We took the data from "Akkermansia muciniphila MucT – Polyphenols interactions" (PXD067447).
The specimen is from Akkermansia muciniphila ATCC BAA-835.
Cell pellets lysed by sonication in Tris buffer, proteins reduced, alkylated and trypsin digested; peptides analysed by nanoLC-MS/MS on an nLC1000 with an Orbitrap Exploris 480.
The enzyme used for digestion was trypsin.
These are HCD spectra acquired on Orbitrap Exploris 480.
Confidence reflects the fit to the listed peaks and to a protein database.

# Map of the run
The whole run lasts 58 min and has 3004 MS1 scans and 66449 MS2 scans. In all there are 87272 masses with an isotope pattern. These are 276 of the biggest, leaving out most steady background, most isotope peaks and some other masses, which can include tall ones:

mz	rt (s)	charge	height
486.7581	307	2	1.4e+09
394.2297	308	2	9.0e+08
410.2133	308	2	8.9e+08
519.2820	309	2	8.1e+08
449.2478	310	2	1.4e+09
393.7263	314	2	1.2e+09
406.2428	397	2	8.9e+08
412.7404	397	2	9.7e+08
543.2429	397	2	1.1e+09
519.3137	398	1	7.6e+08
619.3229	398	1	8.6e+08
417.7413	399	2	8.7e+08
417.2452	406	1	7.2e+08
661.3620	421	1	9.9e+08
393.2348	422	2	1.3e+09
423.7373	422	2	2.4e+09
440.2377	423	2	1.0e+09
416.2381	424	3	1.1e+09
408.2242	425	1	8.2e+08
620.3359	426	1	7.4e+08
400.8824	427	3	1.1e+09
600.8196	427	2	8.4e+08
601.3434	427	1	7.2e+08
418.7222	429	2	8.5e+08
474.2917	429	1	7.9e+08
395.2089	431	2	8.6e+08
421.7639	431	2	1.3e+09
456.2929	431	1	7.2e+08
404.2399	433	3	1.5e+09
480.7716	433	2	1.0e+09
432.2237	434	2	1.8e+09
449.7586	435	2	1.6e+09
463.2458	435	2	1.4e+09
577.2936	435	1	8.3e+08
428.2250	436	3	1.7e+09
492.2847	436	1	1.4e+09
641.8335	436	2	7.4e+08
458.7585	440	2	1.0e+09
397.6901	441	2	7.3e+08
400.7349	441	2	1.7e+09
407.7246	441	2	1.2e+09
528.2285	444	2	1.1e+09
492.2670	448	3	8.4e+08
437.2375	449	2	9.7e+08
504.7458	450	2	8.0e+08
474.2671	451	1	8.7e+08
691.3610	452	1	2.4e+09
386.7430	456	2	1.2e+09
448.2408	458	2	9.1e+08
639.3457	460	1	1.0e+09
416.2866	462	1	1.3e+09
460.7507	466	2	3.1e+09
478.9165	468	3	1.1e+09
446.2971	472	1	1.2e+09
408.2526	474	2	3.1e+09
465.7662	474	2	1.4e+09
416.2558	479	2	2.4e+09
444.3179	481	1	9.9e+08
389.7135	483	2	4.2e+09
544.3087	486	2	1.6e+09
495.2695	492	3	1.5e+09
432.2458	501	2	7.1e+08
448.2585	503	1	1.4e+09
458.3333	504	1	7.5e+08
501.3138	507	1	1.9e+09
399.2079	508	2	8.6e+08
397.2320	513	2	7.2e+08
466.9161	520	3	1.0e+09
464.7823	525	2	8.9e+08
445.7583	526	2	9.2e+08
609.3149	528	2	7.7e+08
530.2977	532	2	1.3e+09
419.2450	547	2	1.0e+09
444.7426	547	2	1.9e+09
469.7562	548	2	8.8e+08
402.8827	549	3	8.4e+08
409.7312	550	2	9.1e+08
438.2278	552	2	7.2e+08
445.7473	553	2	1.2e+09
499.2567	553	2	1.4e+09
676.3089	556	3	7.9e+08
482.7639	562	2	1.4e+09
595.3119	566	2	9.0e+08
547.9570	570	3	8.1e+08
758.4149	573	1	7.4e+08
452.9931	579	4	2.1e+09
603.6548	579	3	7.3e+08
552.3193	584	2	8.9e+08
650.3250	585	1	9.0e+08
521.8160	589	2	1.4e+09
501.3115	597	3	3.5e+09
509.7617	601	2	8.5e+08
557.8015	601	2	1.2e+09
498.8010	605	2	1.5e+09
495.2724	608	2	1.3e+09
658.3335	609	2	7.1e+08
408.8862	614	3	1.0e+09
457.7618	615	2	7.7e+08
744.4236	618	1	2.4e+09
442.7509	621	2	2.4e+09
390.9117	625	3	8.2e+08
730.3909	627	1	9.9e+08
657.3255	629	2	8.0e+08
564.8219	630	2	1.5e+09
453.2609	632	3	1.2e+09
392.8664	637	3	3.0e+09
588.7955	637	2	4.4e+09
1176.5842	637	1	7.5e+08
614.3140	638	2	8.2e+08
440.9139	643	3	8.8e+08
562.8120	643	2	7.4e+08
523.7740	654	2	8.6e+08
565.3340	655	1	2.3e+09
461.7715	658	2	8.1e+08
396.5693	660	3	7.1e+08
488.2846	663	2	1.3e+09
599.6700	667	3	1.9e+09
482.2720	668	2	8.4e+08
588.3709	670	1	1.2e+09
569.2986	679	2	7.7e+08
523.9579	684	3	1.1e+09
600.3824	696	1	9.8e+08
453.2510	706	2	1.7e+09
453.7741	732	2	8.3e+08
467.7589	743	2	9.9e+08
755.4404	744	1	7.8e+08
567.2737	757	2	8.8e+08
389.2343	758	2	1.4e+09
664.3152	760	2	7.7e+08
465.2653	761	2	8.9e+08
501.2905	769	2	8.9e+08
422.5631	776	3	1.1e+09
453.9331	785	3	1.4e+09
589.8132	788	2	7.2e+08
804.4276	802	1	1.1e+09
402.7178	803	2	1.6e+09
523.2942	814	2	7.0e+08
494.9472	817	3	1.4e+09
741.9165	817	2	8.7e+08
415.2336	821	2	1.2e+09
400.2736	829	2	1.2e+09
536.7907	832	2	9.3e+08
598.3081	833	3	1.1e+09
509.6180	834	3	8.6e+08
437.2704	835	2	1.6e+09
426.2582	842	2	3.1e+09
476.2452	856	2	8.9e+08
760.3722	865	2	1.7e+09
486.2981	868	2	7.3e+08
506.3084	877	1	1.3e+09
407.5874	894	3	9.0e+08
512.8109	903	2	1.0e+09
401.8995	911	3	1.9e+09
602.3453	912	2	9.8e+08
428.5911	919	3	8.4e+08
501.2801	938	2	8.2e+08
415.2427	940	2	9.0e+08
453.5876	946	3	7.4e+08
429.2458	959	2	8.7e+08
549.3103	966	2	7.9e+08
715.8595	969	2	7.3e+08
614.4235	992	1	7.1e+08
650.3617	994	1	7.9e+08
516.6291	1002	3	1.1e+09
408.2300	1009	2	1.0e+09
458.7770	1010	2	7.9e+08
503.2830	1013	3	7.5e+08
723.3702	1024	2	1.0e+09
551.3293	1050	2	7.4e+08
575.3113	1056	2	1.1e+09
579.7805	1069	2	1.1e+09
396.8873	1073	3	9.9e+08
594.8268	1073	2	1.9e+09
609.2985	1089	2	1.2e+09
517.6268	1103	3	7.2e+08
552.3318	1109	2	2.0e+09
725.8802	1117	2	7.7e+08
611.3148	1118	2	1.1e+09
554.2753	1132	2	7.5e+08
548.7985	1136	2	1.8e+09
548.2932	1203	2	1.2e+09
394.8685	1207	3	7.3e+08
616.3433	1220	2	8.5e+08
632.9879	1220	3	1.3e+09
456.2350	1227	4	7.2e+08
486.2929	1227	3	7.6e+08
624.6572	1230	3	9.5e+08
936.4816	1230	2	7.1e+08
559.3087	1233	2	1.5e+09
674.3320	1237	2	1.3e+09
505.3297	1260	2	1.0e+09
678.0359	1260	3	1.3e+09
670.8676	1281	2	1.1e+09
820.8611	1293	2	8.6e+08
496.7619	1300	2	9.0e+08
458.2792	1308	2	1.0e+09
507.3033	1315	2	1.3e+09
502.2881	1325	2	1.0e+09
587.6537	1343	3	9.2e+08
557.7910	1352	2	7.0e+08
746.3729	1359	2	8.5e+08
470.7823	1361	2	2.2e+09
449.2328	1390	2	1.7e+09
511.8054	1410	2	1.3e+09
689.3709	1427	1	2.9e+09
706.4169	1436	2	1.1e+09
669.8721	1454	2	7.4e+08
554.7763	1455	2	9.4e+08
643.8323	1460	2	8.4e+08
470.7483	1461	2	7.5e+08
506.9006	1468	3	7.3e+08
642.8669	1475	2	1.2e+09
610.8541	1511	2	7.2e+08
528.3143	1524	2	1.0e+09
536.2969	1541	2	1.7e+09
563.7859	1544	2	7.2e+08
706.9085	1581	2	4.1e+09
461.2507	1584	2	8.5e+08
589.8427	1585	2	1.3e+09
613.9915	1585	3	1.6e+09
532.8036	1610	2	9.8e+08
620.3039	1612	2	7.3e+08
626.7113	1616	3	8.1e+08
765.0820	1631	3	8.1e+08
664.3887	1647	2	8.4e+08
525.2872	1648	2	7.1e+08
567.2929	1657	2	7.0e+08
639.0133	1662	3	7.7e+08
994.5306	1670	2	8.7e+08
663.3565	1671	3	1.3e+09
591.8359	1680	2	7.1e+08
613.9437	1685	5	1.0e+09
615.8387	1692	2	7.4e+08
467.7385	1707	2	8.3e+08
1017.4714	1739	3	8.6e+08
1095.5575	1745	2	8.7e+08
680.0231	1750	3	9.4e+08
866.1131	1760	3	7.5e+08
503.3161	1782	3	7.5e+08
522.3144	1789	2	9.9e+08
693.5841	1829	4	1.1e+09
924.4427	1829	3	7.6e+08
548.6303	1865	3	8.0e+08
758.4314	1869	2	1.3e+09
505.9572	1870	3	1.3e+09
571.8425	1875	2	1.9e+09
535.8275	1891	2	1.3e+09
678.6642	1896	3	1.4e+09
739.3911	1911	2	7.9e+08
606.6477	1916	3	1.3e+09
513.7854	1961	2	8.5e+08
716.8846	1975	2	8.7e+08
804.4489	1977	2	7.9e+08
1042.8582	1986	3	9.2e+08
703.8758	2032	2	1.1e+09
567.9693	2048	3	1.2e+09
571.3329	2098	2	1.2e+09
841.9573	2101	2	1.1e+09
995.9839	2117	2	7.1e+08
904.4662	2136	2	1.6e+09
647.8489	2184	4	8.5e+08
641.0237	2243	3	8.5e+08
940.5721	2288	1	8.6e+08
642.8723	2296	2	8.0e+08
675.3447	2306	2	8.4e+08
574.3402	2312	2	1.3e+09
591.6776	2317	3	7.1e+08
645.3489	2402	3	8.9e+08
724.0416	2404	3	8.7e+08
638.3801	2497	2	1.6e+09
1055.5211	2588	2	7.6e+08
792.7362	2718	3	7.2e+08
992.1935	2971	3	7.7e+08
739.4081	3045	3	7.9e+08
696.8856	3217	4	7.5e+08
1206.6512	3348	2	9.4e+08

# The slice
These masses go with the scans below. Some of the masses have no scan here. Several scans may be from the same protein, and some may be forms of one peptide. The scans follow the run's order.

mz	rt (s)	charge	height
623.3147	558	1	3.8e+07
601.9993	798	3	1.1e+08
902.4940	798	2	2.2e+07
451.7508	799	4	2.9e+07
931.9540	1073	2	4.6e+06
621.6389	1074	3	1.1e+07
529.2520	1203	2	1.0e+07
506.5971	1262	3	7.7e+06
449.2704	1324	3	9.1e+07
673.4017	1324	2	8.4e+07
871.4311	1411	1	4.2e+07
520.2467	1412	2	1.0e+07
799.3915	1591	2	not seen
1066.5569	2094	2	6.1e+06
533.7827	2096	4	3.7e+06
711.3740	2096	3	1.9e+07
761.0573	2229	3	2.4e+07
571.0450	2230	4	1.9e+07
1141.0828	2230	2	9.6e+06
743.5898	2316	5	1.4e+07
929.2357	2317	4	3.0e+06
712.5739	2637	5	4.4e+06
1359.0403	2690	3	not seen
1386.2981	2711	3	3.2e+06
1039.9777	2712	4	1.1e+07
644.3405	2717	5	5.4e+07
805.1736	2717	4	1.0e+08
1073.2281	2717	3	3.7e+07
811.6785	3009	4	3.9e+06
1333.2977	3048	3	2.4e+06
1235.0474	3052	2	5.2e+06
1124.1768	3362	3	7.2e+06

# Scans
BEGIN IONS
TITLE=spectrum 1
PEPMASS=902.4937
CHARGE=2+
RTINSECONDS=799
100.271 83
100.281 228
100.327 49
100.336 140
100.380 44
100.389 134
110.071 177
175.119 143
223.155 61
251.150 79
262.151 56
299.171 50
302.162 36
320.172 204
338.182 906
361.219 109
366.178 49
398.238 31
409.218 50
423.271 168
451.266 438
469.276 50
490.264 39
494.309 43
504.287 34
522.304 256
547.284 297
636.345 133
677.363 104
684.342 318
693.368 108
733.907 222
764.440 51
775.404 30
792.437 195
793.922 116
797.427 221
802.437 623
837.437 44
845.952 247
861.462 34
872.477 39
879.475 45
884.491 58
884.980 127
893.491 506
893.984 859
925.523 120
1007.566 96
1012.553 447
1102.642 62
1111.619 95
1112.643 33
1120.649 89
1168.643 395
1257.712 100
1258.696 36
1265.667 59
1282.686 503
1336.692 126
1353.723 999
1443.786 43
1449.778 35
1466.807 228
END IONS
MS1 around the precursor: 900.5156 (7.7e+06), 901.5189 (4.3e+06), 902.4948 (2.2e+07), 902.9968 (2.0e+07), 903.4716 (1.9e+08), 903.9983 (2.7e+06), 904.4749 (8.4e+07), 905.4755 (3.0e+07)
Call: LSHIANGVSKLHGEVSR
Estimated confidence: 0.99
Interpreted peaks:
1353.723	y13+
338.182	b3+
893.984	parent-NH3++
802.437	y15++
893.491	parent-H2O++
1282.686	y12+
1012.553	y9+
451.266	b4+
1168.643	y11+
684.342	y6+
547.284	y5+
522.304	b5+
845.952	y16++
1466.807	y14+
733.907	y14++
797.427	y7+
320.172	b3-H2O+
792.437	b8+
110.071	immonium H
423.271	a4+
175.119	y1+
636.345	b6+
1336.692	y13-NH3+
925.523	y8+
793.922	y15-NH3++
361.219	y3+
693.368	b7+
677.363	y13++
1257.712	b12+
1007.566	b10+
1111.619	y10+
1120.649	b11+
251.150	int HI
1102.642	b11-H2O+
223.155	int HI-CO
1265.667	y12-NH3+
262.151	y2+
764.440	a8+
299.171	int IAN
409.218	int SHIA
879.475	b9+
837.437	y16-NH3++
494.309	a5+
490.264	y4+
1449.778	y14-NH3+
861.462	b9-H2O+
504.287	b10++
775.404	b8-NH3+

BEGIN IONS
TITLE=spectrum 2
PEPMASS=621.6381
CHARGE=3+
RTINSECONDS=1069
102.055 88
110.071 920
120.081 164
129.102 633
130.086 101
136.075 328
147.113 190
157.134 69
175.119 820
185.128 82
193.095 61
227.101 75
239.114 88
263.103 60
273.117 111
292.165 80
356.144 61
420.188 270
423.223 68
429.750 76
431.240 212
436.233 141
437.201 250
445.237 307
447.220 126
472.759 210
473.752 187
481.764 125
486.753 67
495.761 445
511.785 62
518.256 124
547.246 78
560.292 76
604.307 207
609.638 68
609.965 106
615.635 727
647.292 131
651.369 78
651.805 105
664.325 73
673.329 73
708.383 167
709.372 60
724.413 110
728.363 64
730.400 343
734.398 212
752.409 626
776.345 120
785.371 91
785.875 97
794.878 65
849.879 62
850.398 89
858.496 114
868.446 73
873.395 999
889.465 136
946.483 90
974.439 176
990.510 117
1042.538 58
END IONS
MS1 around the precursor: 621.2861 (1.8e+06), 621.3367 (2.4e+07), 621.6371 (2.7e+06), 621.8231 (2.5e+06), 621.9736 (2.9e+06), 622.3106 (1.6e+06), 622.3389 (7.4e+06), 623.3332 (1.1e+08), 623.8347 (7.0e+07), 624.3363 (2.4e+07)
Call: RFVFTTHTPEEAGNEK
Estimated confidence: 0.99
Interpreted peaks:
873.395	y8+
110.071	immonium H
615.635	parent-H2O+++
129.102	y1-H2O+
752.409	b6+
495.761	b8++
445.237	b7++
437.201	y8++
734.398	b6-H2O+
147.113	y1+
974.439	y9+
120.081	immonium F
436.233	b7-H2O++
889.465	b7+
447.220	y4+
518.256	y5+
776.345	y7+
990.510	b8+
724.413	a6+
130.086	y1-NH3+
785.875	b14-H2O++ isotope
785.371	b14-H2O++
102.055	immonium E
239.114	int TH
547.246	y10-H2O++
227.101	int PE
673.329	b11++
664.325	b11-H2O++
486.753	b8-H2O++
356.144	int PEE

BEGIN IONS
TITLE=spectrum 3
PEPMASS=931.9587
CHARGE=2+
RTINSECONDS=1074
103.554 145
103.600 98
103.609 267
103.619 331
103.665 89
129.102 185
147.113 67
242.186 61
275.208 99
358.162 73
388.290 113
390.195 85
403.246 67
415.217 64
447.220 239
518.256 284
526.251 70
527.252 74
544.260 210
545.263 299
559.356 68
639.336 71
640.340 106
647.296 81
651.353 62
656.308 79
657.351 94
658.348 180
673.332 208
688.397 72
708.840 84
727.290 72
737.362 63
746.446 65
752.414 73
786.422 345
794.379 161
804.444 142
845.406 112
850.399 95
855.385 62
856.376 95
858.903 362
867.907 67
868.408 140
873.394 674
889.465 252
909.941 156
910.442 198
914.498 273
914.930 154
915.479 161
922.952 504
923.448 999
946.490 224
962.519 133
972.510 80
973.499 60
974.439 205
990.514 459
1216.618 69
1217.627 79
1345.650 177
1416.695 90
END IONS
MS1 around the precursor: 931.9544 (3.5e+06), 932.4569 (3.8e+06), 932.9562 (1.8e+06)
The same neutral mass as scan 2, at another charge and at about the same time. The peaks in common include that scan's b7+, b8+, b11++, y1+, y4+, y5+, y8+ and y9+.
Call: RFVFTTHTPEEAGNEK
Estimated confidence: 0.99
Interpreted peaks:
923.448	parent-NH3++
873.394	y8+
922.952	parent-H2O++
990.514	b8+
858.903	b15++
518.256	y5+
889.465	b7+
447.220	y4+
673.332	b11++
974.439	y9+
129.102	y1-H2O+
1345.650	b11+
794.379	b14++
962.519	a8+
845.406	y15-NH3++
850.399	b15-NH3++
856.376	y8-NH3+
1416.695	b12+
390.195	y3+
708.840	b12++
647.296	y6+
972.510	b8-H2O+
1217.627	b10+ isotope
752.414	b6+
1216.618	b10+
147.113	y1+
403.246	b3+
737.362	b13++
651.353	b5+
855.385	y8-H2O+
973.499	b8-NH3+

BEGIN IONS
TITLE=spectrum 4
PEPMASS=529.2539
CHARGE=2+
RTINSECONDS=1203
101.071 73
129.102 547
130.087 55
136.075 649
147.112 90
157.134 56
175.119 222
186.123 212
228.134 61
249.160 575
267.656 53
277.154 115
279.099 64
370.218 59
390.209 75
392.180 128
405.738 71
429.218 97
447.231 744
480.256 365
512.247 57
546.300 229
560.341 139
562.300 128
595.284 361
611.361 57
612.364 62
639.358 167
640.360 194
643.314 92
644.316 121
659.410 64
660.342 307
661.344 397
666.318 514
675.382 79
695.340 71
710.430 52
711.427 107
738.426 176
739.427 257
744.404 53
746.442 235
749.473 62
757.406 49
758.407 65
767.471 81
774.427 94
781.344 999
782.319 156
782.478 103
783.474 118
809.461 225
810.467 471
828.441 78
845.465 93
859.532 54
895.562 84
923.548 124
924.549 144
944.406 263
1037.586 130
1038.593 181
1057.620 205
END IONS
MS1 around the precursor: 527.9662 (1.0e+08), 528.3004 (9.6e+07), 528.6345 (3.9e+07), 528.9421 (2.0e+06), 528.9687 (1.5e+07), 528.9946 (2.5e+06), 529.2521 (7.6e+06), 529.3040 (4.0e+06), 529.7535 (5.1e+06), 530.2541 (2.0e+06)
Call: LYDAN[+0.9840]GFTR
Estimated confidence: 0.99
Interpreted peaks:
781.344	y7+
136.075	immonium Y
249.160	a2+
666.318	y6+
480.256	y4+
595.284	y5+
944.406	y8+
175.119	y1+
392.180	b3+
277.154	b2+

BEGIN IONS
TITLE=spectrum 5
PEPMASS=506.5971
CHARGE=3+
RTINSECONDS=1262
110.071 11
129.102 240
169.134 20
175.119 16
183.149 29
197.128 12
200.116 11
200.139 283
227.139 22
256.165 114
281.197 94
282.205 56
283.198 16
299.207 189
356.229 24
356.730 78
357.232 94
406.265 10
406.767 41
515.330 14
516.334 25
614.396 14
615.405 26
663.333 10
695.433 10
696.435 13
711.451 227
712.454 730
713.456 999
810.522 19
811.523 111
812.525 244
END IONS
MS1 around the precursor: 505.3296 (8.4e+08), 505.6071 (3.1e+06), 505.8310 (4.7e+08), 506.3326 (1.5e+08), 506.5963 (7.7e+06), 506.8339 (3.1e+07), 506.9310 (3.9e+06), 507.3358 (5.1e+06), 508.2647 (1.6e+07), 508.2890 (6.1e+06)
Call: KNYPFLEDHNIK
Estimated confidence: 0.60
Alternatives: something else 0.40
Interpreted peaks:
129.102	y1-H2O+
356.229	y3-H2O+
110.071	immonium H
Probable co-eluting peptide: AKVPVINLR, 2+, precursor 505.33. Ions: y1+ 175.119, b2+ 200.139, b3+ 299.207, y4+ 515.330, y5+ 614.396, y6+ 711.451, y7+ 810.522

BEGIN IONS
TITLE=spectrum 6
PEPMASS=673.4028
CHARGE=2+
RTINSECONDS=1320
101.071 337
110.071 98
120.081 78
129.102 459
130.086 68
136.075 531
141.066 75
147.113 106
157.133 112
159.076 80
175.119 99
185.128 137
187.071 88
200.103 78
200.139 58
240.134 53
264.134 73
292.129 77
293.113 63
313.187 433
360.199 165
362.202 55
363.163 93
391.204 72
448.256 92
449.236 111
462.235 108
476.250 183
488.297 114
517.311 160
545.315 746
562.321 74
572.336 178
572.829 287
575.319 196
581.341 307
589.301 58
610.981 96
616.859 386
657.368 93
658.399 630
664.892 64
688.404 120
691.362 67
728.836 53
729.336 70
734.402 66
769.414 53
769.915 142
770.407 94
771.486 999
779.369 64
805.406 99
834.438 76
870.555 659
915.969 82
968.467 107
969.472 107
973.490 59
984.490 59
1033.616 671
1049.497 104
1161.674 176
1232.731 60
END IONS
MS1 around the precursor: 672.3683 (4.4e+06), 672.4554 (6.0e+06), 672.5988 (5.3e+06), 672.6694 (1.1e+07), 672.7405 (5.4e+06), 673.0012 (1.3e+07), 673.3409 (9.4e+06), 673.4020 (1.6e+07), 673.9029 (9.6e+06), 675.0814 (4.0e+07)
Call: IAQYVLLGKGGAR
Estimated confidence: 0.99
Interpreted peaks:
771.486	y8+
545.315	y6+
1033.616	y10+
870.555	y9+
658.399	y7+
136.075	immonium Y
313.187	b3+
616.859	y12++
101.071	immonium Q
581.341	y11++
572.829	y11-NH3++
575.319	b5+
476.250	b4+
1161.674	y11+
360.199	y4+
517.311	y10++
185.128	b2+
688.404	b6+
488.297	y5+
157.133	a2+
462.235	int AQYV
175.119	y1+
448.256	a4+
200.103	int AQ
292.129	int QY
264.134	int QY-CO
664.892	parent-NH3++

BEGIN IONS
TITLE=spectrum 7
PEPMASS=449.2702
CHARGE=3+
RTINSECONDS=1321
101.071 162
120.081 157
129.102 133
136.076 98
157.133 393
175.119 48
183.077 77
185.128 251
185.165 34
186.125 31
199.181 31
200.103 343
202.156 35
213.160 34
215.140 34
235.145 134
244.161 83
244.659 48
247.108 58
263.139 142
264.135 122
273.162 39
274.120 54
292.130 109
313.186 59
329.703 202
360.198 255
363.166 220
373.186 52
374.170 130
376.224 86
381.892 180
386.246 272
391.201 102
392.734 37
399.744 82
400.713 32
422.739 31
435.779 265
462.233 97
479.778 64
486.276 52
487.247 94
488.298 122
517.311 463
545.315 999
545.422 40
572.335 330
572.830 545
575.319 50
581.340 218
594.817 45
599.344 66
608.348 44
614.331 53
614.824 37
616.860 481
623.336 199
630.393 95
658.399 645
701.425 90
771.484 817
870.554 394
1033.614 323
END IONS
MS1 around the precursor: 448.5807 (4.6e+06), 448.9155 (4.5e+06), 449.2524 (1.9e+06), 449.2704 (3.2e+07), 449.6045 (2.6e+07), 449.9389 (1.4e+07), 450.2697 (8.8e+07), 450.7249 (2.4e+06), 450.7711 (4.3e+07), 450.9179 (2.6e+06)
The same neutral mass as scan 6, in a different charge state and at about the same time. The peaks in common include that scan's y6+, y7+, y8+, y9+, y10+, y10++, y11++ and y12++.
Call: IAQYVLLGKGGAR
Estimated confidence: 0.99
Interpreted peaks:
545.315	y6+
771.484	y8+
658.399	y7+
572.830	y11-NH3++
616.860	y12++
517.311	y10++
870.554	y9+
157.133	a2+
200.103	int AQ
1033.614	y10+
386.246	y8++
435.779	y9++
360.198	y4+
185.128	b2+
363.166	int AQY
581.340	y11++
329.703	y7++
101.071	immonium Q
263.139	int YV
235.145	int YV-CO
488.298	y5+
264.135	int QY-CO
292.130	int QY
391.201	int QYV
136.076	immonium Y
462.233	int AQYV
376.224	int YVL
313.186	b3+
575.319	b5+
175.119	y1+
608.348	y12-NH3++
273.162	y6++
185.165	int VL-CO
213.160	int VL
186.125	int GK

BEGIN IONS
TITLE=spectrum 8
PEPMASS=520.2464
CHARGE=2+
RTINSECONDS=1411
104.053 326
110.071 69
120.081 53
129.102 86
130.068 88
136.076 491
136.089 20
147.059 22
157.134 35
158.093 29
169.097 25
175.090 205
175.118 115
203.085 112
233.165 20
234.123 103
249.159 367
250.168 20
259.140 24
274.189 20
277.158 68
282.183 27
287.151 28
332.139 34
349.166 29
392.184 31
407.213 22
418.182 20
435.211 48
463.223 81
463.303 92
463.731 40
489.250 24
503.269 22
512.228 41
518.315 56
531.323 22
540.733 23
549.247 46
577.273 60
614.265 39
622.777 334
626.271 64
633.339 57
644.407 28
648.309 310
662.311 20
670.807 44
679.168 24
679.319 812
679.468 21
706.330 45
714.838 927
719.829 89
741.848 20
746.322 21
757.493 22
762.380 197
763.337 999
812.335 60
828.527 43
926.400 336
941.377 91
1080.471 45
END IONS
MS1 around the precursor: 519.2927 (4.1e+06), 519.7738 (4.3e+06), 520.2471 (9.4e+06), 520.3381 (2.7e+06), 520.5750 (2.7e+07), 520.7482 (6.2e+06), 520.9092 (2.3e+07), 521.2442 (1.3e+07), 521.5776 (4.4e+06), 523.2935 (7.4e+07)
Call: no reliable match

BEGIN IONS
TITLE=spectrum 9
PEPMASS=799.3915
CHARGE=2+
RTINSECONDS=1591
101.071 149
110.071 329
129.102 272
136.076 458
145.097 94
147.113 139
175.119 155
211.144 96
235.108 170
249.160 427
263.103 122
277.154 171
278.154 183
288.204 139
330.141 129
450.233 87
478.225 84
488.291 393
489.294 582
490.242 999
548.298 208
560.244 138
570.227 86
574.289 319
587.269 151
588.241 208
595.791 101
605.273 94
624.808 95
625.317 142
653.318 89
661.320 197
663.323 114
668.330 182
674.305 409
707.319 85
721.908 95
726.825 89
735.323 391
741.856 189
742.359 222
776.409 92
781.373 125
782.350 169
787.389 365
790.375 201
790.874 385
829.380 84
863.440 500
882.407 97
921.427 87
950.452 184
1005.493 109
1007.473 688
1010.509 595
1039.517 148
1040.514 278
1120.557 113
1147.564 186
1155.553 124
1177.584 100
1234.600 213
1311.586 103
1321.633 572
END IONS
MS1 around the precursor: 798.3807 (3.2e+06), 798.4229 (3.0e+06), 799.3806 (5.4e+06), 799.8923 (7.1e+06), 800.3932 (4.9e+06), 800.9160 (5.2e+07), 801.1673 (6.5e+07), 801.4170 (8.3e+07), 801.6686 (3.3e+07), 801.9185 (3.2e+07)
Call: IYSGGLGYLSGSHMR
Estimated confidence: 0.99
Interpreted peaks:
1007.473	y9+
1321.633	y13+
136.076	immonium Y
249.160	a2+
674.305	y6+
790.874	parent-NH3++
787.389	y7+
110.071	immonium H
1234.600	y12+
661.320	y13++
950.452	y8+
277.154	b2+
175.119	y1+
587.269	y5+
1120.557	y10+
1177.584	y11+
450.233	a5+
478.225	b5+

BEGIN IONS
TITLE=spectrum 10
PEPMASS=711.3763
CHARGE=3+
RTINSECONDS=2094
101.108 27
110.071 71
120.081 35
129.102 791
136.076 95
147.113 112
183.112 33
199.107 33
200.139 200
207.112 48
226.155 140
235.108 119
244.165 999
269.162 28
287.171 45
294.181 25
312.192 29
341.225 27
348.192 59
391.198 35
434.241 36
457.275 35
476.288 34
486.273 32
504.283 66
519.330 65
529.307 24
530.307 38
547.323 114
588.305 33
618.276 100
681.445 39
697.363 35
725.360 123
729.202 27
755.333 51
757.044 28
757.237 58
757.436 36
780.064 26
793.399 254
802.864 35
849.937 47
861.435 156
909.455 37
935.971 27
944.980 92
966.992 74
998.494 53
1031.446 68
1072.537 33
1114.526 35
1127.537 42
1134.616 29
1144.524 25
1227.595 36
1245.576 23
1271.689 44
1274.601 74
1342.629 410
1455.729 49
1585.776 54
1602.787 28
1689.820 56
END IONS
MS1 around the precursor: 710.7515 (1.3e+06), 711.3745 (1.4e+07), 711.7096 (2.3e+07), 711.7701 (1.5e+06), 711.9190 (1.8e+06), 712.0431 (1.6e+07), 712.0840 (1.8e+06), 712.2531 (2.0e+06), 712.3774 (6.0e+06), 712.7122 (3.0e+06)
Call: AKSFLPTIFEHPYEIDPK
Estimated confidence: 0.99
Interpreted peaks:
244.165	y2+
129.102	y1-H2O+
793.399	y13++
200.139	b2+
861.435	y7+
226.155	y2-H2O+
725.360	int PTIFEH
235.108	int SF
547.323	b5+
147.113	y1+
618.276	int PYEID
136.076	immonium Y
944.980	b16++
966.992	y16++
1274.601	y10+
110.071	immonium H
519.330	a5+
348.192	int SFL
1585.776	y13+
998.494	y8+
207.112	int SF-CO
849.937	y14++
287.171	b3+
1127.537	y9+
434.241	b4+
120.081	immonium F
476.288	int KSFL
199.107	int PT
588.305	int PTIFE
183.112	b2-NH3+
312.192	int LPT
1134.616	b10+
269.162	b3-H2O+
101.108	immonium K
935.971	b16-H2O++
294.181	int LPT-H2O

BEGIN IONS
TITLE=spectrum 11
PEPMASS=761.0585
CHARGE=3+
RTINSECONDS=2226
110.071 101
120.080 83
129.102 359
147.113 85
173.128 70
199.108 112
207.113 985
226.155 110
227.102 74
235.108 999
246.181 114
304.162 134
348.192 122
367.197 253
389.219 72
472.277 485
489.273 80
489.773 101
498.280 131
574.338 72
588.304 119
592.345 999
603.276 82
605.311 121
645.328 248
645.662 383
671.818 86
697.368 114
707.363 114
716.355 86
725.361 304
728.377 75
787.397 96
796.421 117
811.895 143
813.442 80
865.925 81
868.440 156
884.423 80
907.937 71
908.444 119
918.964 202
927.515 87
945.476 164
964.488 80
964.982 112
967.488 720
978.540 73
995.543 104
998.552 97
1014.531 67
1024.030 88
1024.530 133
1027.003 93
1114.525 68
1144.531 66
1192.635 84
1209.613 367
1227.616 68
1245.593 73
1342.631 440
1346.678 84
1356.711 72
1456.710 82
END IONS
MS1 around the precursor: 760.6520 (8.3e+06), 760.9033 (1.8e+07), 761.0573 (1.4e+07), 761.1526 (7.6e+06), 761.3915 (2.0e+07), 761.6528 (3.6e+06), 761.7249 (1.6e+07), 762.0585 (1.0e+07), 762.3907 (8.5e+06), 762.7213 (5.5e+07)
Call: SFLPTIFEHPYEIDPKYGK
Estimated confidence: 0.99
Interpreted peaks:
235.108	b2+
592.345	y5+
207.113	a2+
967.488	y16++
645.662	y16+++ isotope
1209.613	y10+
129.102	y1-H2O+
725.361	int PTIFEH
367.197	y3+
645.328	y16+++
918.964	y15++
868.440	y14++
811.895	y13++
1024.530	y17++ isotope
348.192	b3+
605.311	y10++
588.304	int PTIFE
199.108	int PT
226.155	int PK
110.071	immonium H
1024.030	y17++
147.113	y1+
1346.678	y11+
120.080	immonium F
389.219	int PKY
Probable co-eluting peptide: QLVKTGADVTVLDNMVYGHAGALVDPEVK, 4+, precursor 760.65. Ions: y2+ 246.181, y4+ 472.277, b8+ 813.442, y9+ 927.515, y10+ 998.552, y12+ 1192.635

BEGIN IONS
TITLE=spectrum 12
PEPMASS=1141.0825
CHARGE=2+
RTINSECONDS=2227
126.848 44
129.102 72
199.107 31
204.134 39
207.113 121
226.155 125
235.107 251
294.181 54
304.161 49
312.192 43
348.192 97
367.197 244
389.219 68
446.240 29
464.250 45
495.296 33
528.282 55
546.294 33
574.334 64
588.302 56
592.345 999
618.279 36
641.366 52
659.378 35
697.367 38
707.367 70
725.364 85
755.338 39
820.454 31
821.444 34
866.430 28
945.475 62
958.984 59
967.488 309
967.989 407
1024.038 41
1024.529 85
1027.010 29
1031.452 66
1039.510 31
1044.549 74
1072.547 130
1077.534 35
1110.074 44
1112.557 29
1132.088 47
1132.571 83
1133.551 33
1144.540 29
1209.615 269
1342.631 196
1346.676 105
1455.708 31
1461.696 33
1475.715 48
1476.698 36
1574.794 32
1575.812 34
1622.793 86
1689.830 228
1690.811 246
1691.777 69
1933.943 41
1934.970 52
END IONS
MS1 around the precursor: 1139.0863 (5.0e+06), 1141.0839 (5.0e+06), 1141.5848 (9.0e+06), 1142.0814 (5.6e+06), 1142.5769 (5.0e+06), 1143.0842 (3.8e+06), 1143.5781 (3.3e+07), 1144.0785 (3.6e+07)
The same neutral mass as scan 11, at another charge and at about the same time. Shared peaks include that scan's b2+, b3+, y3+, y5+, y10+, y11+, y16++ and y17++.
Call: SFLPTIFEHPYEIDPKYGK
Estimated confidence: 0.99
Interpreted peaks:
592.345	y5+
967.989	y16++ isotope
967.488	y16++
1209.615	y10+
235.107	b2+
367.197	y3+
1689.830	b14+
1072.547	b9+
226.155	int PK
207.113	a2+
1346.676	y11+
348.192	b3+
1622.793	y13+
725.364	int PTIFEH
1132.571	parent-NH3++
1044.549	a9+
129.102	y1-H2O+
707.367	y6+
389.219	int PKY
958.984	y16-NH3++
588.302	int PTIFE
528.282	b5-H2O+
294.181	int LPT-H2O
641.366	b6-H2O+
1475.715	y12+
1132.088	parent-H2O++
312.192	int LPT
1024.038	y17++
1933.943	y16+
204.134	y2+
618.279	int PYEID
659.378	b6+
546.294	b5+
1461.696	b12+
495.296	y4+
1574.794	b13+
820.454	y7+
1039.510	b17++
199.107	int PT
446.240	int PKYG
1112.557	y9+

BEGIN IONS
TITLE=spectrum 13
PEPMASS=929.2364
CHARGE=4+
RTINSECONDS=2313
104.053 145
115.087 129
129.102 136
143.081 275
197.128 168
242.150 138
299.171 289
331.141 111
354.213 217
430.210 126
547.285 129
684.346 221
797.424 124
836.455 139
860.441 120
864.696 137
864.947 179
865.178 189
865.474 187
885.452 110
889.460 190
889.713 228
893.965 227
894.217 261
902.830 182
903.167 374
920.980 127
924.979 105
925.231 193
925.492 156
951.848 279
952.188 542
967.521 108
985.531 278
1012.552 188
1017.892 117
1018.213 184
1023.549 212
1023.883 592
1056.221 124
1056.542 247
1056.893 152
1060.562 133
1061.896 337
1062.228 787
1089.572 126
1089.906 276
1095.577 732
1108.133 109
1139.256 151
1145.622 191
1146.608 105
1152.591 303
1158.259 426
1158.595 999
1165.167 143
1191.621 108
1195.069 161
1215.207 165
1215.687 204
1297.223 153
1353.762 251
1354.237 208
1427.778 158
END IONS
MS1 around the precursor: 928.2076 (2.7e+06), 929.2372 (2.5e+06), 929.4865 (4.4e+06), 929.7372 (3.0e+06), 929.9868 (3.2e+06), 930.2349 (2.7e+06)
Relative to scan 1, this peptide measures about 1909.94 Da heavier. Recurring here: scan 1's y5+, y6+, y7+ and y9+.
Call: AAVGMTDNTFNYTLAALRLSHIANGVSKLHGEVSR
Estimated confidence: 0.90
Interpreted peaks:
1158.595	y32+++ isotope
1062.228	y29+++ isotope
1095.577	y30+++
1023.883	y28+++ isotope
952.188	y26+++ isotope
1158.259	y32+++
903.167	y25+++ isotope
1061.896	y29+++
299.171	b4+
951.848	y26+++
985.531	y27+++
143.081	b2+
1353.762	y25++
1056.542	b30+++
893.965	y17-NH3++
684.346	y6+
1023.549	y28+++
925.231	parent-NH3++++ isotope
1012.552	y9+
902.830	y25+++
1215.207	y23++
1139.256	y31+++
104.053	immonium M
242.150	b3+
115.087	a2+
547.285	y5+
430.210	b5+
797.424	y7+
1108.133	y21++
924.979	parent-NH3++++

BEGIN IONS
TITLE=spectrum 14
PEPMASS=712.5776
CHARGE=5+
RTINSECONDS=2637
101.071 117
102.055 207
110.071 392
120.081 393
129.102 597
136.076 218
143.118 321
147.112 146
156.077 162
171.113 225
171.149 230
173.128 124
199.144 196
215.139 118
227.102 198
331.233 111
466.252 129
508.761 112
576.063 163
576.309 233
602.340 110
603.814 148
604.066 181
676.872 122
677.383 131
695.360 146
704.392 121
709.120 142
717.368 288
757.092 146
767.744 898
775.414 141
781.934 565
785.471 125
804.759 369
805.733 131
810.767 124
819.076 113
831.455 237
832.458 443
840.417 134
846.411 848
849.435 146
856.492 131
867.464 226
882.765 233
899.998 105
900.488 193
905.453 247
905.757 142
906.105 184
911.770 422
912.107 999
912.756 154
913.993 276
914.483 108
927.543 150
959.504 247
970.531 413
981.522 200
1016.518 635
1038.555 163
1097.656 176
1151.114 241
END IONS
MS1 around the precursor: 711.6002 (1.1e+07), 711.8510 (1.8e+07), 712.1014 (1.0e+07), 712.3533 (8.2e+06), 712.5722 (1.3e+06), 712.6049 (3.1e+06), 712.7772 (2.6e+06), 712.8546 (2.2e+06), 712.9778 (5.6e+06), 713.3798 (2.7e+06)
Call: GGARLFDELGIEPEIYHLNEAHGLAAAFHVLAK
Estimated confidence: 0.99
Interpreted peaks:
767.744	y21+++
846.411	b8+
1016.518	b10+
129.102	y1-H2O+
120.081	immonium F
110.071	immonium H
717.368	b7+
959.504	b9+
1151.114	y21++
831.455	y16++
867.464	y24+++
136.076	immonium Y
102.055	immonium E
981.522	y18++
1097.656	y11+
927.543	y9+
147.112	y1+
840.417	b23+++
856.492	y8+
785.471	y7+
810.767	y22+++
508.761	b10++
331.233	y3+
602.340	b6+
899.998	y17++

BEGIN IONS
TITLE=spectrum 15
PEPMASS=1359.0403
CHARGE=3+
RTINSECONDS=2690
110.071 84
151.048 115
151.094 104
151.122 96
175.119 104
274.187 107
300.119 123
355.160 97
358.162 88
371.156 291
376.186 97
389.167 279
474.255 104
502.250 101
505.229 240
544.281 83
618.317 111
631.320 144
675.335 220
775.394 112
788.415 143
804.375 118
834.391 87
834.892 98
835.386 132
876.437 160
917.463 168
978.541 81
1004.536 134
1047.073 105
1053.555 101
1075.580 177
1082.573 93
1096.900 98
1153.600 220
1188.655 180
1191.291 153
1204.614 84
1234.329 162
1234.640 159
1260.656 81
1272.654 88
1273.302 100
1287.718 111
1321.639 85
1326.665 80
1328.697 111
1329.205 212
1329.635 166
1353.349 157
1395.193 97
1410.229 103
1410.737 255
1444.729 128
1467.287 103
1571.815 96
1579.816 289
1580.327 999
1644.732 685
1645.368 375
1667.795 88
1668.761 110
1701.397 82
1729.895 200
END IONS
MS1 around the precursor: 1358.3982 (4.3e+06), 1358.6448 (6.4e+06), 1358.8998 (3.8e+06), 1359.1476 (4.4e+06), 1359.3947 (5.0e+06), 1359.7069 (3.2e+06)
Call: LFDELGIEPEIYHLNEAHGLAAAFHVLAKTGSVEEVR
Estimated confidence: 0.90
Interpreted peaks:
1580.327	y29++ isotope
1579.816	y29++
1410.737	y26++ isotope
505.229	b4+
675.335	b6+
1329.205	y25++ isotope
1188.655	y11+
1075.580	y10+
917.463	b8+
876.437	y8+
1353.349	parent-NH3+++
788.415	b7+
1004.536	y9+
775.394	y7+
1328.697	y25++
1287.718	y12+
618.317	b5+
274.187	y2+
175.119	y1+
1410.229	y26++
376.186	b3+
358.162	int DEL
110.071	immonium H

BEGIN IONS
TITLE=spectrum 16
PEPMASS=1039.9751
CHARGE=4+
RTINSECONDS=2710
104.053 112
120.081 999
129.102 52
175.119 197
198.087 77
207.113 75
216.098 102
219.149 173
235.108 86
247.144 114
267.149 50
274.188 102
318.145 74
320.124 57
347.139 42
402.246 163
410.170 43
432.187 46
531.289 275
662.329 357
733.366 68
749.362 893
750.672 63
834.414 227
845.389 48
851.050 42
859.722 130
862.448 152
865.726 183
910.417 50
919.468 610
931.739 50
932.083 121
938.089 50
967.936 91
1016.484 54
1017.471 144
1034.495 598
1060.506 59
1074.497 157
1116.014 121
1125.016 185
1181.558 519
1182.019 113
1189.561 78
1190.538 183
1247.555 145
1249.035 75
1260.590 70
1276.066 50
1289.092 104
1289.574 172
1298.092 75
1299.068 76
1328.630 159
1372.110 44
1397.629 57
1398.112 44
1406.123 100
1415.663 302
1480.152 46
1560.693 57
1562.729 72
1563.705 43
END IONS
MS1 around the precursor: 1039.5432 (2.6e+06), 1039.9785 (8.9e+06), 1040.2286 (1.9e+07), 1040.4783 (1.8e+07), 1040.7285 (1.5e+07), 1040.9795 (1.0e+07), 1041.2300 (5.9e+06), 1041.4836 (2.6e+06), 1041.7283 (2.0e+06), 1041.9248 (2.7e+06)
Call: FVFTTHTPEEAGNEKMDVNTMNTFSFFDGLSMEQVR
Estimated confidence: 0.99
Interpreted peaks:
120.081	immonium F
749.362	y6+
919.468	y8+
1034.495	y9+
1181.558	y10+
662.329	y5+
1415.663	y12+
531.289	y4+
834.414	b7+
175.119	y1+
1125.016	b20++
1190.538	b21++
865.726	b23+++
219.149	a2+
1289.574	b23-NH3++
402.246	y3+
1328.630	y11+
1074.497	b19++
862.448	y7+
1247.555	b22++
1017.471	b18++
1116.014	b20-H2O++
247.144	b2+
1182.019	b21-NH3++
104.053	immonium M
274.188	y2+
216.098	int NT
1406.123	b25-H2O++
967.936	b17++
235.108	int FS
1189.561	b10+
198.087	int NT-H2O
207.113	int FS-CO
1562.729	y13+
1260.590	b11+
733.366	b6+
1060.506	b9+
320.124	int FDG
1560.693	b14+
1016.484	y9-H2O+
910.417	b16++
1480.152	b26-NH3++
410.170	int FFD
347.139	int NTM

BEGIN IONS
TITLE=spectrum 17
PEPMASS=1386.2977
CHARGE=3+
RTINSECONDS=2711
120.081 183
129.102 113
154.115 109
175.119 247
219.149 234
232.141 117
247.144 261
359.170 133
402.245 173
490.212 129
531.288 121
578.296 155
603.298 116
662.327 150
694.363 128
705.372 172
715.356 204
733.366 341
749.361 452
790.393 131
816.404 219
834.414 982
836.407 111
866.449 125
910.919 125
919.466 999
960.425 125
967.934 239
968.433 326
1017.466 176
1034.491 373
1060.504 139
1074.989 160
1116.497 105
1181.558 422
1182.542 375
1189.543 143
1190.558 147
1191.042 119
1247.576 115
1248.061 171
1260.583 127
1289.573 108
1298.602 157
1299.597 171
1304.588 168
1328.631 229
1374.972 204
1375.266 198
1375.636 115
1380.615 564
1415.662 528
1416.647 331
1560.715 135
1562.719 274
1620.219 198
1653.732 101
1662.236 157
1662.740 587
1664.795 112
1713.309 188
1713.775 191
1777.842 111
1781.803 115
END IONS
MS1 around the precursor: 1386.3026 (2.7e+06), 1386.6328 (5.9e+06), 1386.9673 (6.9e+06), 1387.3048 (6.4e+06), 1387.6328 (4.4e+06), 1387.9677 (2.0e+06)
Same neutral mass as scan 16, in a different charge state and at about the same time. Shared peaks include that scan's y5+, y6+, y8+, y9+, y10+, y11+, y12+ and y13+.
Call: FVFTTHTPEEAGNEKMDVNTMNTFSFFDGLSMEQVR
Estimated confidence: 0.99
Interpreted peaks:
919.466	y8+
834.414	b7+
1662.740	y29++ isotope
1380.615	parent-NH3+++
1415.662	y12+
749.361	y6+
1181.558	y10+
1034.491	y9+
733.366	b6+
968.433	b17++ isotope
1562.719	y13+
247.144	b2+
175.119	y1+
967.934	b17++
219.149	a2+
1328.631	y11+
816.404	b7-H2O+
715.356	b6-H2O+
120.081	immonium F
1017.466	b18++
402.245	y3+
705.372	a6+
1299.597	b12-H2O+
1662.236	y29++
578.296	b5-H2O+
662.327	y5+
1189.543	b10+
1060.504	b9+
1260.583	b11+
531.288	y4+
1289.573	b23-NH3++
1116.497	b20-NH3++
1653.732	y29-NH3++

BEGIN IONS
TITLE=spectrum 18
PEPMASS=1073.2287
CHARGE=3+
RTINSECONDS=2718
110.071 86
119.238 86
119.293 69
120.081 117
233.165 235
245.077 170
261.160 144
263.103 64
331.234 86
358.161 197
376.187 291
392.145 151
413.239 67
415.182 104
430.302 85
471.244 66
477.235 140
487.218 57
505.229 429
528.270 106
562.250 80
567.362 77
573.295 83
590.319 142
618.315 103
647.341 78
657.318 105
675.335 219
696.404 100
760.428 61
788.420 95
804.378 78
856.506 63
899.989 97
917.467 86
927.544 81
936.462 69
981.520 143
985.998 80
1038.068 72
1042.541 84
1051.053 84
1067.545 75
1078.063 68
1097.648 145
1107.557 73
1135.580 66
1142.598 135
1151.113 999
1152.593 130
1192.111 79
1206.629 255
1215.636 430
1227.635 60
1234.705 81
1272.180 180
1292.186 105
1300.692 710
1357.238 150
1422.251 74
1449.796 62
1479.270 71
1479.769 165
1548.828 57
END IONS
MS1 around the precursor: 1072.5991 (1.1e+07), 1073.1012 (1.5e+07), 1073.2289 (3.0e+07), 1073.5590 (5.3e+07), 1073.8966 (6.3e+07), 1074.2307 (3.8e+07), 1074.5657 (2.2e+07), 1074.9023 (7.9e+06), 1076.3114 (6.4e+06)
Against scan 14, the neutral mass is about 341.19 Da lighter. Recurring here: that scan's y3+, y8+, y9+, y11+, y17++, y18++ and y21++. Shifted by that mass: scan 14's b6+ to 261.160 (b2+ here), b7+ to 376.187 (b3+ here), b8+ to 505.229 (b4+ here), b9+ to 618.315 (b5+ here), b10+ to 675.335 (b6+ here).
Call: LFDELGIEPEIYHLNEAHGLAAAFHVLAK
Estimated confidence: 0.99
Interpreted peaks:
1151.113	y21++
1300.692	y24++
1215.636	y22++
505.229	b4+
376.187	b3+
1206.629	y22-H2O++
233.165	a2+
675.335	b6+
358.161	int DEL
1272.180	y23++
245.077	int DE
1479.769	y27++ isotope
392.145	int FDE
1357.238	y25++
1097.648	y11+
261.160	b2+
981.520	y18++
590.319	a5+
477.235	a4+
1142.598	y21-NH3++
120.081	immonium F
657.318	b6-H2O+
1292.186	y24-NH3++
415.182	int DELG
618.315	b5+
899.989	y17++
788.420	b7+
110.071	immonium H
917.467	b8+
331.234	y3+
430.302	y4+
927.544	y9+
1234.705	y12+
647.341	a6+
567.362	y5+
1067.545	parent-NH3+++
1038.068	y19++
1479.270	y27++
413.239	int ELGI
263.103	int FD
856.506	y8+
760.428	a7+
1548.828	y15+
487.218	b4-H2O+

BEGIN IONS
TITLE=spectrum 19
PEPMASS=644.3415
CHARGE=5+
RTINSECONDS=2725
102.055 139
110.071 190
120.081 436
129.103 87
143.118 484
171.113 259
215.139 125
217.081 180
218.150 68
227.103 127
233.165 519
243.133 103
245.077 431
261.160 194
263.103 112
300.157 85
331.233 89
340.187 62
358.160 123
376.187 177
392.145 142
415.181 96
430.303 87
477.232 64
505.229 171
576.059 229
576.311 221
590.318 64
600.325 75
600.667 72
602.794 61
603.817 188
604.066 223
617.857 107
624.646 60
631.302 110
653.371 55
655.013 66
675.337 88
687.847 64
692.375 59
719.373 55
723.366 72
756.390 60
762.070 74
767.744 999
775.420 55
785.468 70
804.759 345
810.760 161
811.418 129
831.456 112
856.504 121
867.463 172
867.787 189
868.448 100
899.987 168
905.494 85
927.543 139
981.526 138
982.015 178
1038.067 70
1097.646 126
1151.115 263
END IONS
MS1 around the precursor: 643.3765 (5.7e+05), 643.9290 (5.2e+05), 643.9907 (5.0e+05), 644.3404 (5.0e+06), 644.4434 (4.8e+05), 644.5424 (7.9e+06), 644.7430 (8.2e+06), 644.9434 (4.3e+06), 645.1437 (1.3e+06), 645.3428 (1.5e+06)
The same neutral mass as scan 18, in a different charge state and at about the same time. Recurring here: scan 18's y4+, y8+, y9+, y11+, y17++, y18++, y19++ and y21++.
Call: LFDELGIEPEIYHLNEAHGLAAAFHVLAK
Estimated confidence: 0.99
Interpreted peaks:
767.744	y21+++
233.165	a2+
143.118	int LG-CO
120.081	immonium F
245.077	int DE
1151.115	y21++
171.113	int LG
261.160	b2+
110.071	immonium H
217.081	int DE-CO
376.187	b3+
867.463	y24+++
505.229	b4+
899.987	y17++
810.760	y22+++
392.145	int FDE
102.055	immonium E
927.543	y9+
981.526	y18++
227.103	int EP
1097.646	y11+
215.139	int EL-CO
358.160	int DEL
856.504	y8+
831.456	y16++
263.103	int FD
617.857	y12++
243.133	int EL
415.181	int DELG
331.233	y3+
675.337	b6+
129.103	y1-H2O+
430.303	y4+
300.157	int ELG
600.325	y17+++
785.468	y7+
1038.067	y19++
218.150	y2+
477.232	a4+
340.187	int IEP
692.375	y19+++
653.371	y13++

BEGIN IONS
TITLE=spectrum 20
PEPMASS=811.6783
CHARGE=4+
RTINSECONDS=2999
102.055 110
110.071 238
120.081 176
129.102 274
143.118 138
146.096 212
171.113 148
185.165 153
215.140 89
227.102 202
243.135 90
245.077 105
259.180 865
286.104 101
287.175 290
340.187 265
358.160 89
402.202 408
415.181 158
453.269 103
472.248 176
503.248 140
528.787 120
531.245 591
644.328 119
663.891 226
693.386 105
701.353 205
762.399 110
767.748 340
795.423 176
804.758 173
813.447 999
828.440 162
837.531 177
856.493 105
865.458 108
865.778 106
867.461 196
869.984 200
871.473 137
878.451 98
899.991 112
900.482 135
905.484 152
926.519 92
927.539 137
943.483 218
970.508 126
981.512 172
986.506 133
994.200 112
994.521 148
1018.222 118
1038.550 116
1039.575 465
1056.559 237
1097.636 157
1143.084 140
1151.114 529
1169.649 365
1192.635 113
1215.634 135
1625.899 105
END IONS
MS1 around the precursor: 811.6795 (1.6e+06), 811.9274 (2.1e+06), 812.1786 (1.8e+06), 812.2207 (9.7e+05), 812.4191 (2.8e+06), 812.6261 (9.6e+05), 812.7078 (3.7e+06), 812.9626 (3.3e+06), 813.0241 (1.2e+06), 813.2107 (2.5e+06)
Call: [+26.0157]-LFDELGIEPEIYHLNEAHGLAAAFHVLAK
Estimated confidence: 0.35
Alternatives: something else 0.65
Interpreted peaks:
259.180	a2+
531.245	b4+
1151.114	y21++
402.202	b3+
767.748	y21+++
287.175	b2+
129.102	y1-H2O+
340.187	int IEP
110.071	immonium H
943.483	b8+
701.353	b6+
867.461	y24+++
120.081	immonium F
981.512	y18++
415.181	int DELG
1097.636	y11+
503.248	a4+
927.539	y9+
1215.634	y22++
986.506	y27+++
644.328	b5+
899.991	y17++
102.055	immonium E
856.493	y8+
358.160	int DEL

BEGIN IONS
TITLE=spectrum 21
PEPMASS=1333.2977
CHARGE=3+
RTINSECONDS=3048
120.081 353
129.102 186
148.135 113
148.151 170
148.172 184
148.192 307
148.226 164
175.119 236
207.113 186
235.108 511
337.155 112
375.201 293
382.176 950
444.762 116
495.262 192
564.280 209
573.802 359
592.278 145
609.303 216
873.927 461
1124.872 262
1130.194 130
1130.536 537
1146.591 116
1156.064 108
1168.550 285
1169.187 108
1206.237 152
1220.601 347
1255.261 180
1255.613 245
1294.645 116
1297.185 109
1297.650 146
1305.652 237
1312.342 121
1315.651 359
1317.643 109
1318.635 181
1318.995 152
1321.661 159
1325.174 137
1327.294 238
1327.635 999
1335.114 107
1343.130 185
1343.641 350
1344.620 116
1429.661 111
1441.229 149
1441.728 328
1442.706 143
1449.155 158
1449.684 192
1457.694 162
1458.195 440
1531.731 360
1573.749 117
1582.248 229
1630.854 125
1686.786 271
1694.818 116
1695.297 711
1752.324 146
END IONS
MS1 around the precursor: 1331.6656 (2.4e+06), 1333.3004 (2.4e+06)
Call: AYFLNPETFGTAPMFFLSTDLEENDEESRNISRR isolated at M+1
Estimated confidence: 0.65
Alternatives: AYFLNPETFGTAPMFFLSTDLEEN[+0.9840]DEESRNISRR 0.25
Interpreted peaks, assuming the first:
1327.635	parent-NH3+++ isotope
382.176	b3+
235.108	b2+
873.927	y14++
1458.195	y25++ isotope
573.802	y9++
120.081	immonium F
1343.641	y22++ isotope
375.201	int FLN
1327.294	parent-NH3+++
175.119	y1+
609.303	b5+
495.262	b4+
207.113	a2+
1343.130	y22++
1457.694	y25++
1449.155	y25-NH3++
592.278	b5-NH3+
444.762	y7++
1146.591	y9+
1694.818	y29++

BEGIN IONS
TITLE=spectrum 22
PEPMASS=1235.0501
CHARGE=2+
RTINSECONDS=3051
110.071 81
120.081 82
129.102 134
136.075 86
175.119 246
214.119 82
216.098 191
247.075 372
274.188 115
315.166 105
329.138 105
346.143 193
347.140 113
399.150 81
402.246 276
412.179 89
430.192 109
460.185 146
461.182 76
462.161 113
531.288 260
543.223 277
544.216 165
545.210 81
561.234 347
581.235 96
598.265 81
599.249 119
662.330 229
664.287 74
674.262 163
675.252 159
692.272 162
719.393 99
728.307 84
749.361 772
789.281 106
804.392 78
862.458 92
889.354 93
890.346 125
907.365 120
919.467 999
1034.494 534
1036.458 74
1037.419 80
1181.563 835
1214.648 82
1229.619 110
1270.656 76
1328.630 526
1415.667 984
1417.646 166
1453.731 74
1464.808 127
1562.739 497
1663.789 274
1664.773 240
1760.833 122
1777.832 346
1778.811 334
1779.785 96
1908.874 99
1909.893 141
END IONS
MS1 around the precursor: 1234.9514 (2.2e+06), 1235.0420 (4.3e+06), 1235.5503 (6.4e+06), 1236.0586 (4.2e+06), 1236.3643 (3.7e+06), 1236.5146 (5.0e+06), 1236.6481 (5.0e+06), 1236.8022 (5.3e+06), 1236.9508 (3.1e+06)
Compared with scan 17, this peptide measures about 1687.79 Da lighter. Shared peaks include that scan's y5+, y6+, y8+, y9+, y10+, y11+, y12+ and y13+.
Call: MDVNTMNTFSFFDGLSMEQVR
Estimated confidence: 0.99
Interpreted peaks:
919.467	y8+
1415.667	y12+
1181.563	y10+
749.361	y6+
1034.494	y9+
1328.630	y11+
1562.739	y13+
247.075	b2+
561.234	b5+
1777.832	y15+
543.223	b5-H2O+
402.246	y3+
1663.789	y14+
531.288	y4+
175.119	y1+
662.330	y5+
346.143	b3+
216.098	int NT
674.262	b6-H2O+
692.272	b6+
675.252	b6-NH3+
460.185	b4+
1909.893	y16+ isotope
890.346	b8-NH3+
907.365	b8+
274.188	y2+
347.140	int NTM
430.192	int DVNT
315.166	int VNT
1908.874	y16+
889.354	b8-H2O+
120.081	immonium F
214.119	int VN
461.182	int NTMN

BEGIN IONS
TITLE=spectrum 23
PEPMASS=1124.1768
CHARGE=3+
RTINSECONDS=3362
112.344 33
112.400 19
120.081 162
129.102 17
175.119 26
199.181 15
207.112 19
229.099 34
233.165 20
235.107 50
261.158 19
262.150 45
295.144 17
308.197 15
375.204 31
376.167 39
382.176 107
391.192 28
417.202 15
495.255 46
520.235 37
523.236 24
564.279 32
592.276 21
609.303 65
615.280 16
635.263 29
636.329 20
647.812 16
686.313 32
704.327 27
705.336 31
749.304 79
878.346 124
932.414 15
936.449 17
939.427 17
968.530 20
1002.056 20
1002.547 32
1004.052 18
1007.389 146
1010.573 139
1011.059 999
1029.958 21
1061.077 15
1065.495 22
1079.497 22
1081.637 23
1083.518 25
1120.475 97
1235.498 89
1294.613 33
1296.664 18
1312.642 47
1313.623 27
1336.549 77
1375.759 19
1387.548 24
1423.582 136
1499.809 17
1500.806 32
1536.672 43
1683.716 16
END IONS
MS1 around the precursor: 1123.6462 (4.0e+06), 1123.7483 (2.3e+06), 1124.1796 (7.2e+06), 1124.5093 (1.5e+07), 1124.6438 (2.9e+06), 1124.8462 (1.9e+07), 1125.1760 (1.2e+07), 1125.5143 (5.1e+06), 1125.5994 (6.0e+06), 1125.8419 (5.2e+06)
Call: AYFLNPETFGTAPMFFLSTDLEENDEESR
Estimated confidence: 0.99
Interpreted peaks:
120.081	immonium F
1007.389	y8+
1423.582	y12+
878.346	y7+
382.176	b3+
1120.475	y9+
1235.498	y10+
749.304	y6+
1336.549	y11+
609.303	b5+
235.107	b2+
495.255	b4+
262.150	y2+
1536.672	y13+
376.167	int PMF
520.235	y4+
229.099	int PM
1294.613	b12-H2O+
375.204	int FLN
635.263	y5+
391.192	y3+
175.119	y1+
1083.518	b9+
523.236	int PMFF
1065.495	b9-H2O+
1029.958	y17++
592.276	b5-NH3+
233.165	int FL-CO
261.158	int FL
207.112	a2+
936.449	b8+
295.144	int FF
1683.716	y14+

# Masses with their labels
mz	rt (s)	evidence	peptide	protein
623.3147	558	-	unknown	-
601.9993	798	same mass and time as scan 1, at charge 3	LSHIANGVSKLHGEVSR	Alpha-glucan phosphorylase (B2UMC9)
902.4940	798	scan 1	LSHIANGVSKLHGEVSR	Alpha-glucan phosphorylase (B2UMC9)
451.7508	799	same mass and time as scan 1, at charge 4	LSHIANGVSKLHGEVSR	Alpha-glucan phosphorylase (B2UMC9)
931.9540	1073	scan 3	RFVFTTHTPEEAGNEK	Alpha-glucan phosphorylase (B2UMC9)
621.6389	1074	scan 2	RFVFTTHTPEEAGNEK	Alpha-glucan phosphorylase (B2UMC9)
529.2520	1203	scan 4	LYDAN[+0.9840]GFTR	Alpha-glucan phosphorylase (B2UMC9)
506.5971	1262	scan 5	KNYPFLEDHNIK (uncertain)	Alpha-glucan phosphorylase (B2UMC9), if the peptide is right
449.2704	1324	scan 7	IAQYVLLGKGGAR	Alpha-glucan phosphorylase (B2UMC9)
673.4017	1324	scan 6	IAQYVLLGKGGAR	Alpha-glucan phosphorylase (B2UMC9)
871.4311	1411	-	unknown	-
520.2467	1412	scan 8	unknown	-
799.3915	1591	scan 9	IYSGGLGYLSGSHMR	Alpha-glucan phosphorylase (B2UMC9)
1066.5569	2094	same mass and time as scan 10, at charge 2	AKSFLPTIFEHPYEIDPK	Alpha-glucan phosphorylase (B2UMC9)
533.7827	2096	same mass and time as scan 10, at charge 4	AKSFLPTIFEHPYEIDPK	Alpha-glucan phosphorylase (B2UMC9)
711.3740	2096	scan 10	AKSFLPTIFEHPYEIDPK	Alpha-glucan phosphorylase (B2UMC9)
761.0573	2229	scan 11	SFLPTIFEHPYEIDPKYGK	Alpha-glucan phosphorylase (B2UMC9)
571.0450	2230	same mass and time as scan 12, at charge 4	SFLPTIFEHPYEIDPKYGK	Alpha-glucan phosphorylase (B2UMC9)
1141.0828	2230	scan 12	SFLPTIFEHPYEIDPKYGK	Alpha-glucan phosphorylase (B2UMC9)
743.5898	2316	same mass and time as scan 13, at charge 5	AAVGMTDNTFNYTLAALRLSHIANGVSKLHGEVSR	Alpha-glucan phosphorylase (B2UMC9)
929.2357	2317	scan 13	AAVGMTDNTFNYTLAALRLSHIANGVSKLHGEVSR	Alpha-glucan phosphorylase (B2UMC9)
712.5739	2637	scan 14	GGARLFDELGIEPEIYHLNEAHGLAAAFHVLAK	Alpha-glucan phosphorylase (B2UMC9)
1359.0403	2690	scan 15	LFDELGIEPEIYHLNEAHGLAAAFHVLAKTGSVEEVR	Alpha-glucan phosphorylase (B2UMC9)
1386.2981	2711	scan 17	FVFTTHTPEEAGNEKMDVNTMNTFSFFDGLSMEQVR	Alpha-glucan phosphorylase (B2UMC9)
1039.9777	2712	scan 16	FVFTTHTPEEAGNEKMDVNTMNTFSFFDGLSMEQVR	Alpha-glucan phosphorylase (B2UMC9)
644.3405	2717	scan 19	LFDELGIEPEIYHLNEAHGLAAAFHVLAK	Alpha-glucan phosphorylase (B2UMC9)
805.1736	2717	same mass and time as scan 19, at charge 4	LFDELGIEPEIYHLNEAHGLAAAFHVLAK	Alpha-glucan phosphorylase (B2UMC9)
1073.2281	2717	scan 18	LFDELGIEPEIYHLNEAHGLAAAFHVLAK	Alpha-glucan phosphorylase (B2UMC9)
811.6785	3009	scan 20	[+26.0157]-LFDELGIEPEIYHLNEAHGLAAAFHVLAK (only a guess)	Alpha-glucan phosphorylase (B2UMC9), if the peptide is right
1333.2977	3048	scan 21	AYFLNPETFGTAPMFFLSTDLEENDEESRNISRR isolated at M+1 (uncertain)	Alpha-glucan phosphorylase (B2UMC9)
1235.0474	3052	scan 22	MDVNTMNTFSFFDGLSMEQVR	Alpha-glucan phosphorylase (B2UMC9)
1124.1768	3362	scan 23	AYFLNPETFGTAPMFFLSTDLEENDEESR	Alpha-glucan phosphorylase (B2UMC9)

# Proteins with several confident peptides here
- Scans 1, 2, 3, 4, 6, 7, 9, 10, 11, 12, 13, 14, 15, 16, 17, 18, 19, 21, 22 and 23: 15 peptides of Alpha-glucan phosphorylase (Amuc_0235, B2UMC9). These scans cover residues 2-22, 39-53, 116-208 and 210-281 of its 554 residues. Scans 5 and 20 may belong here too.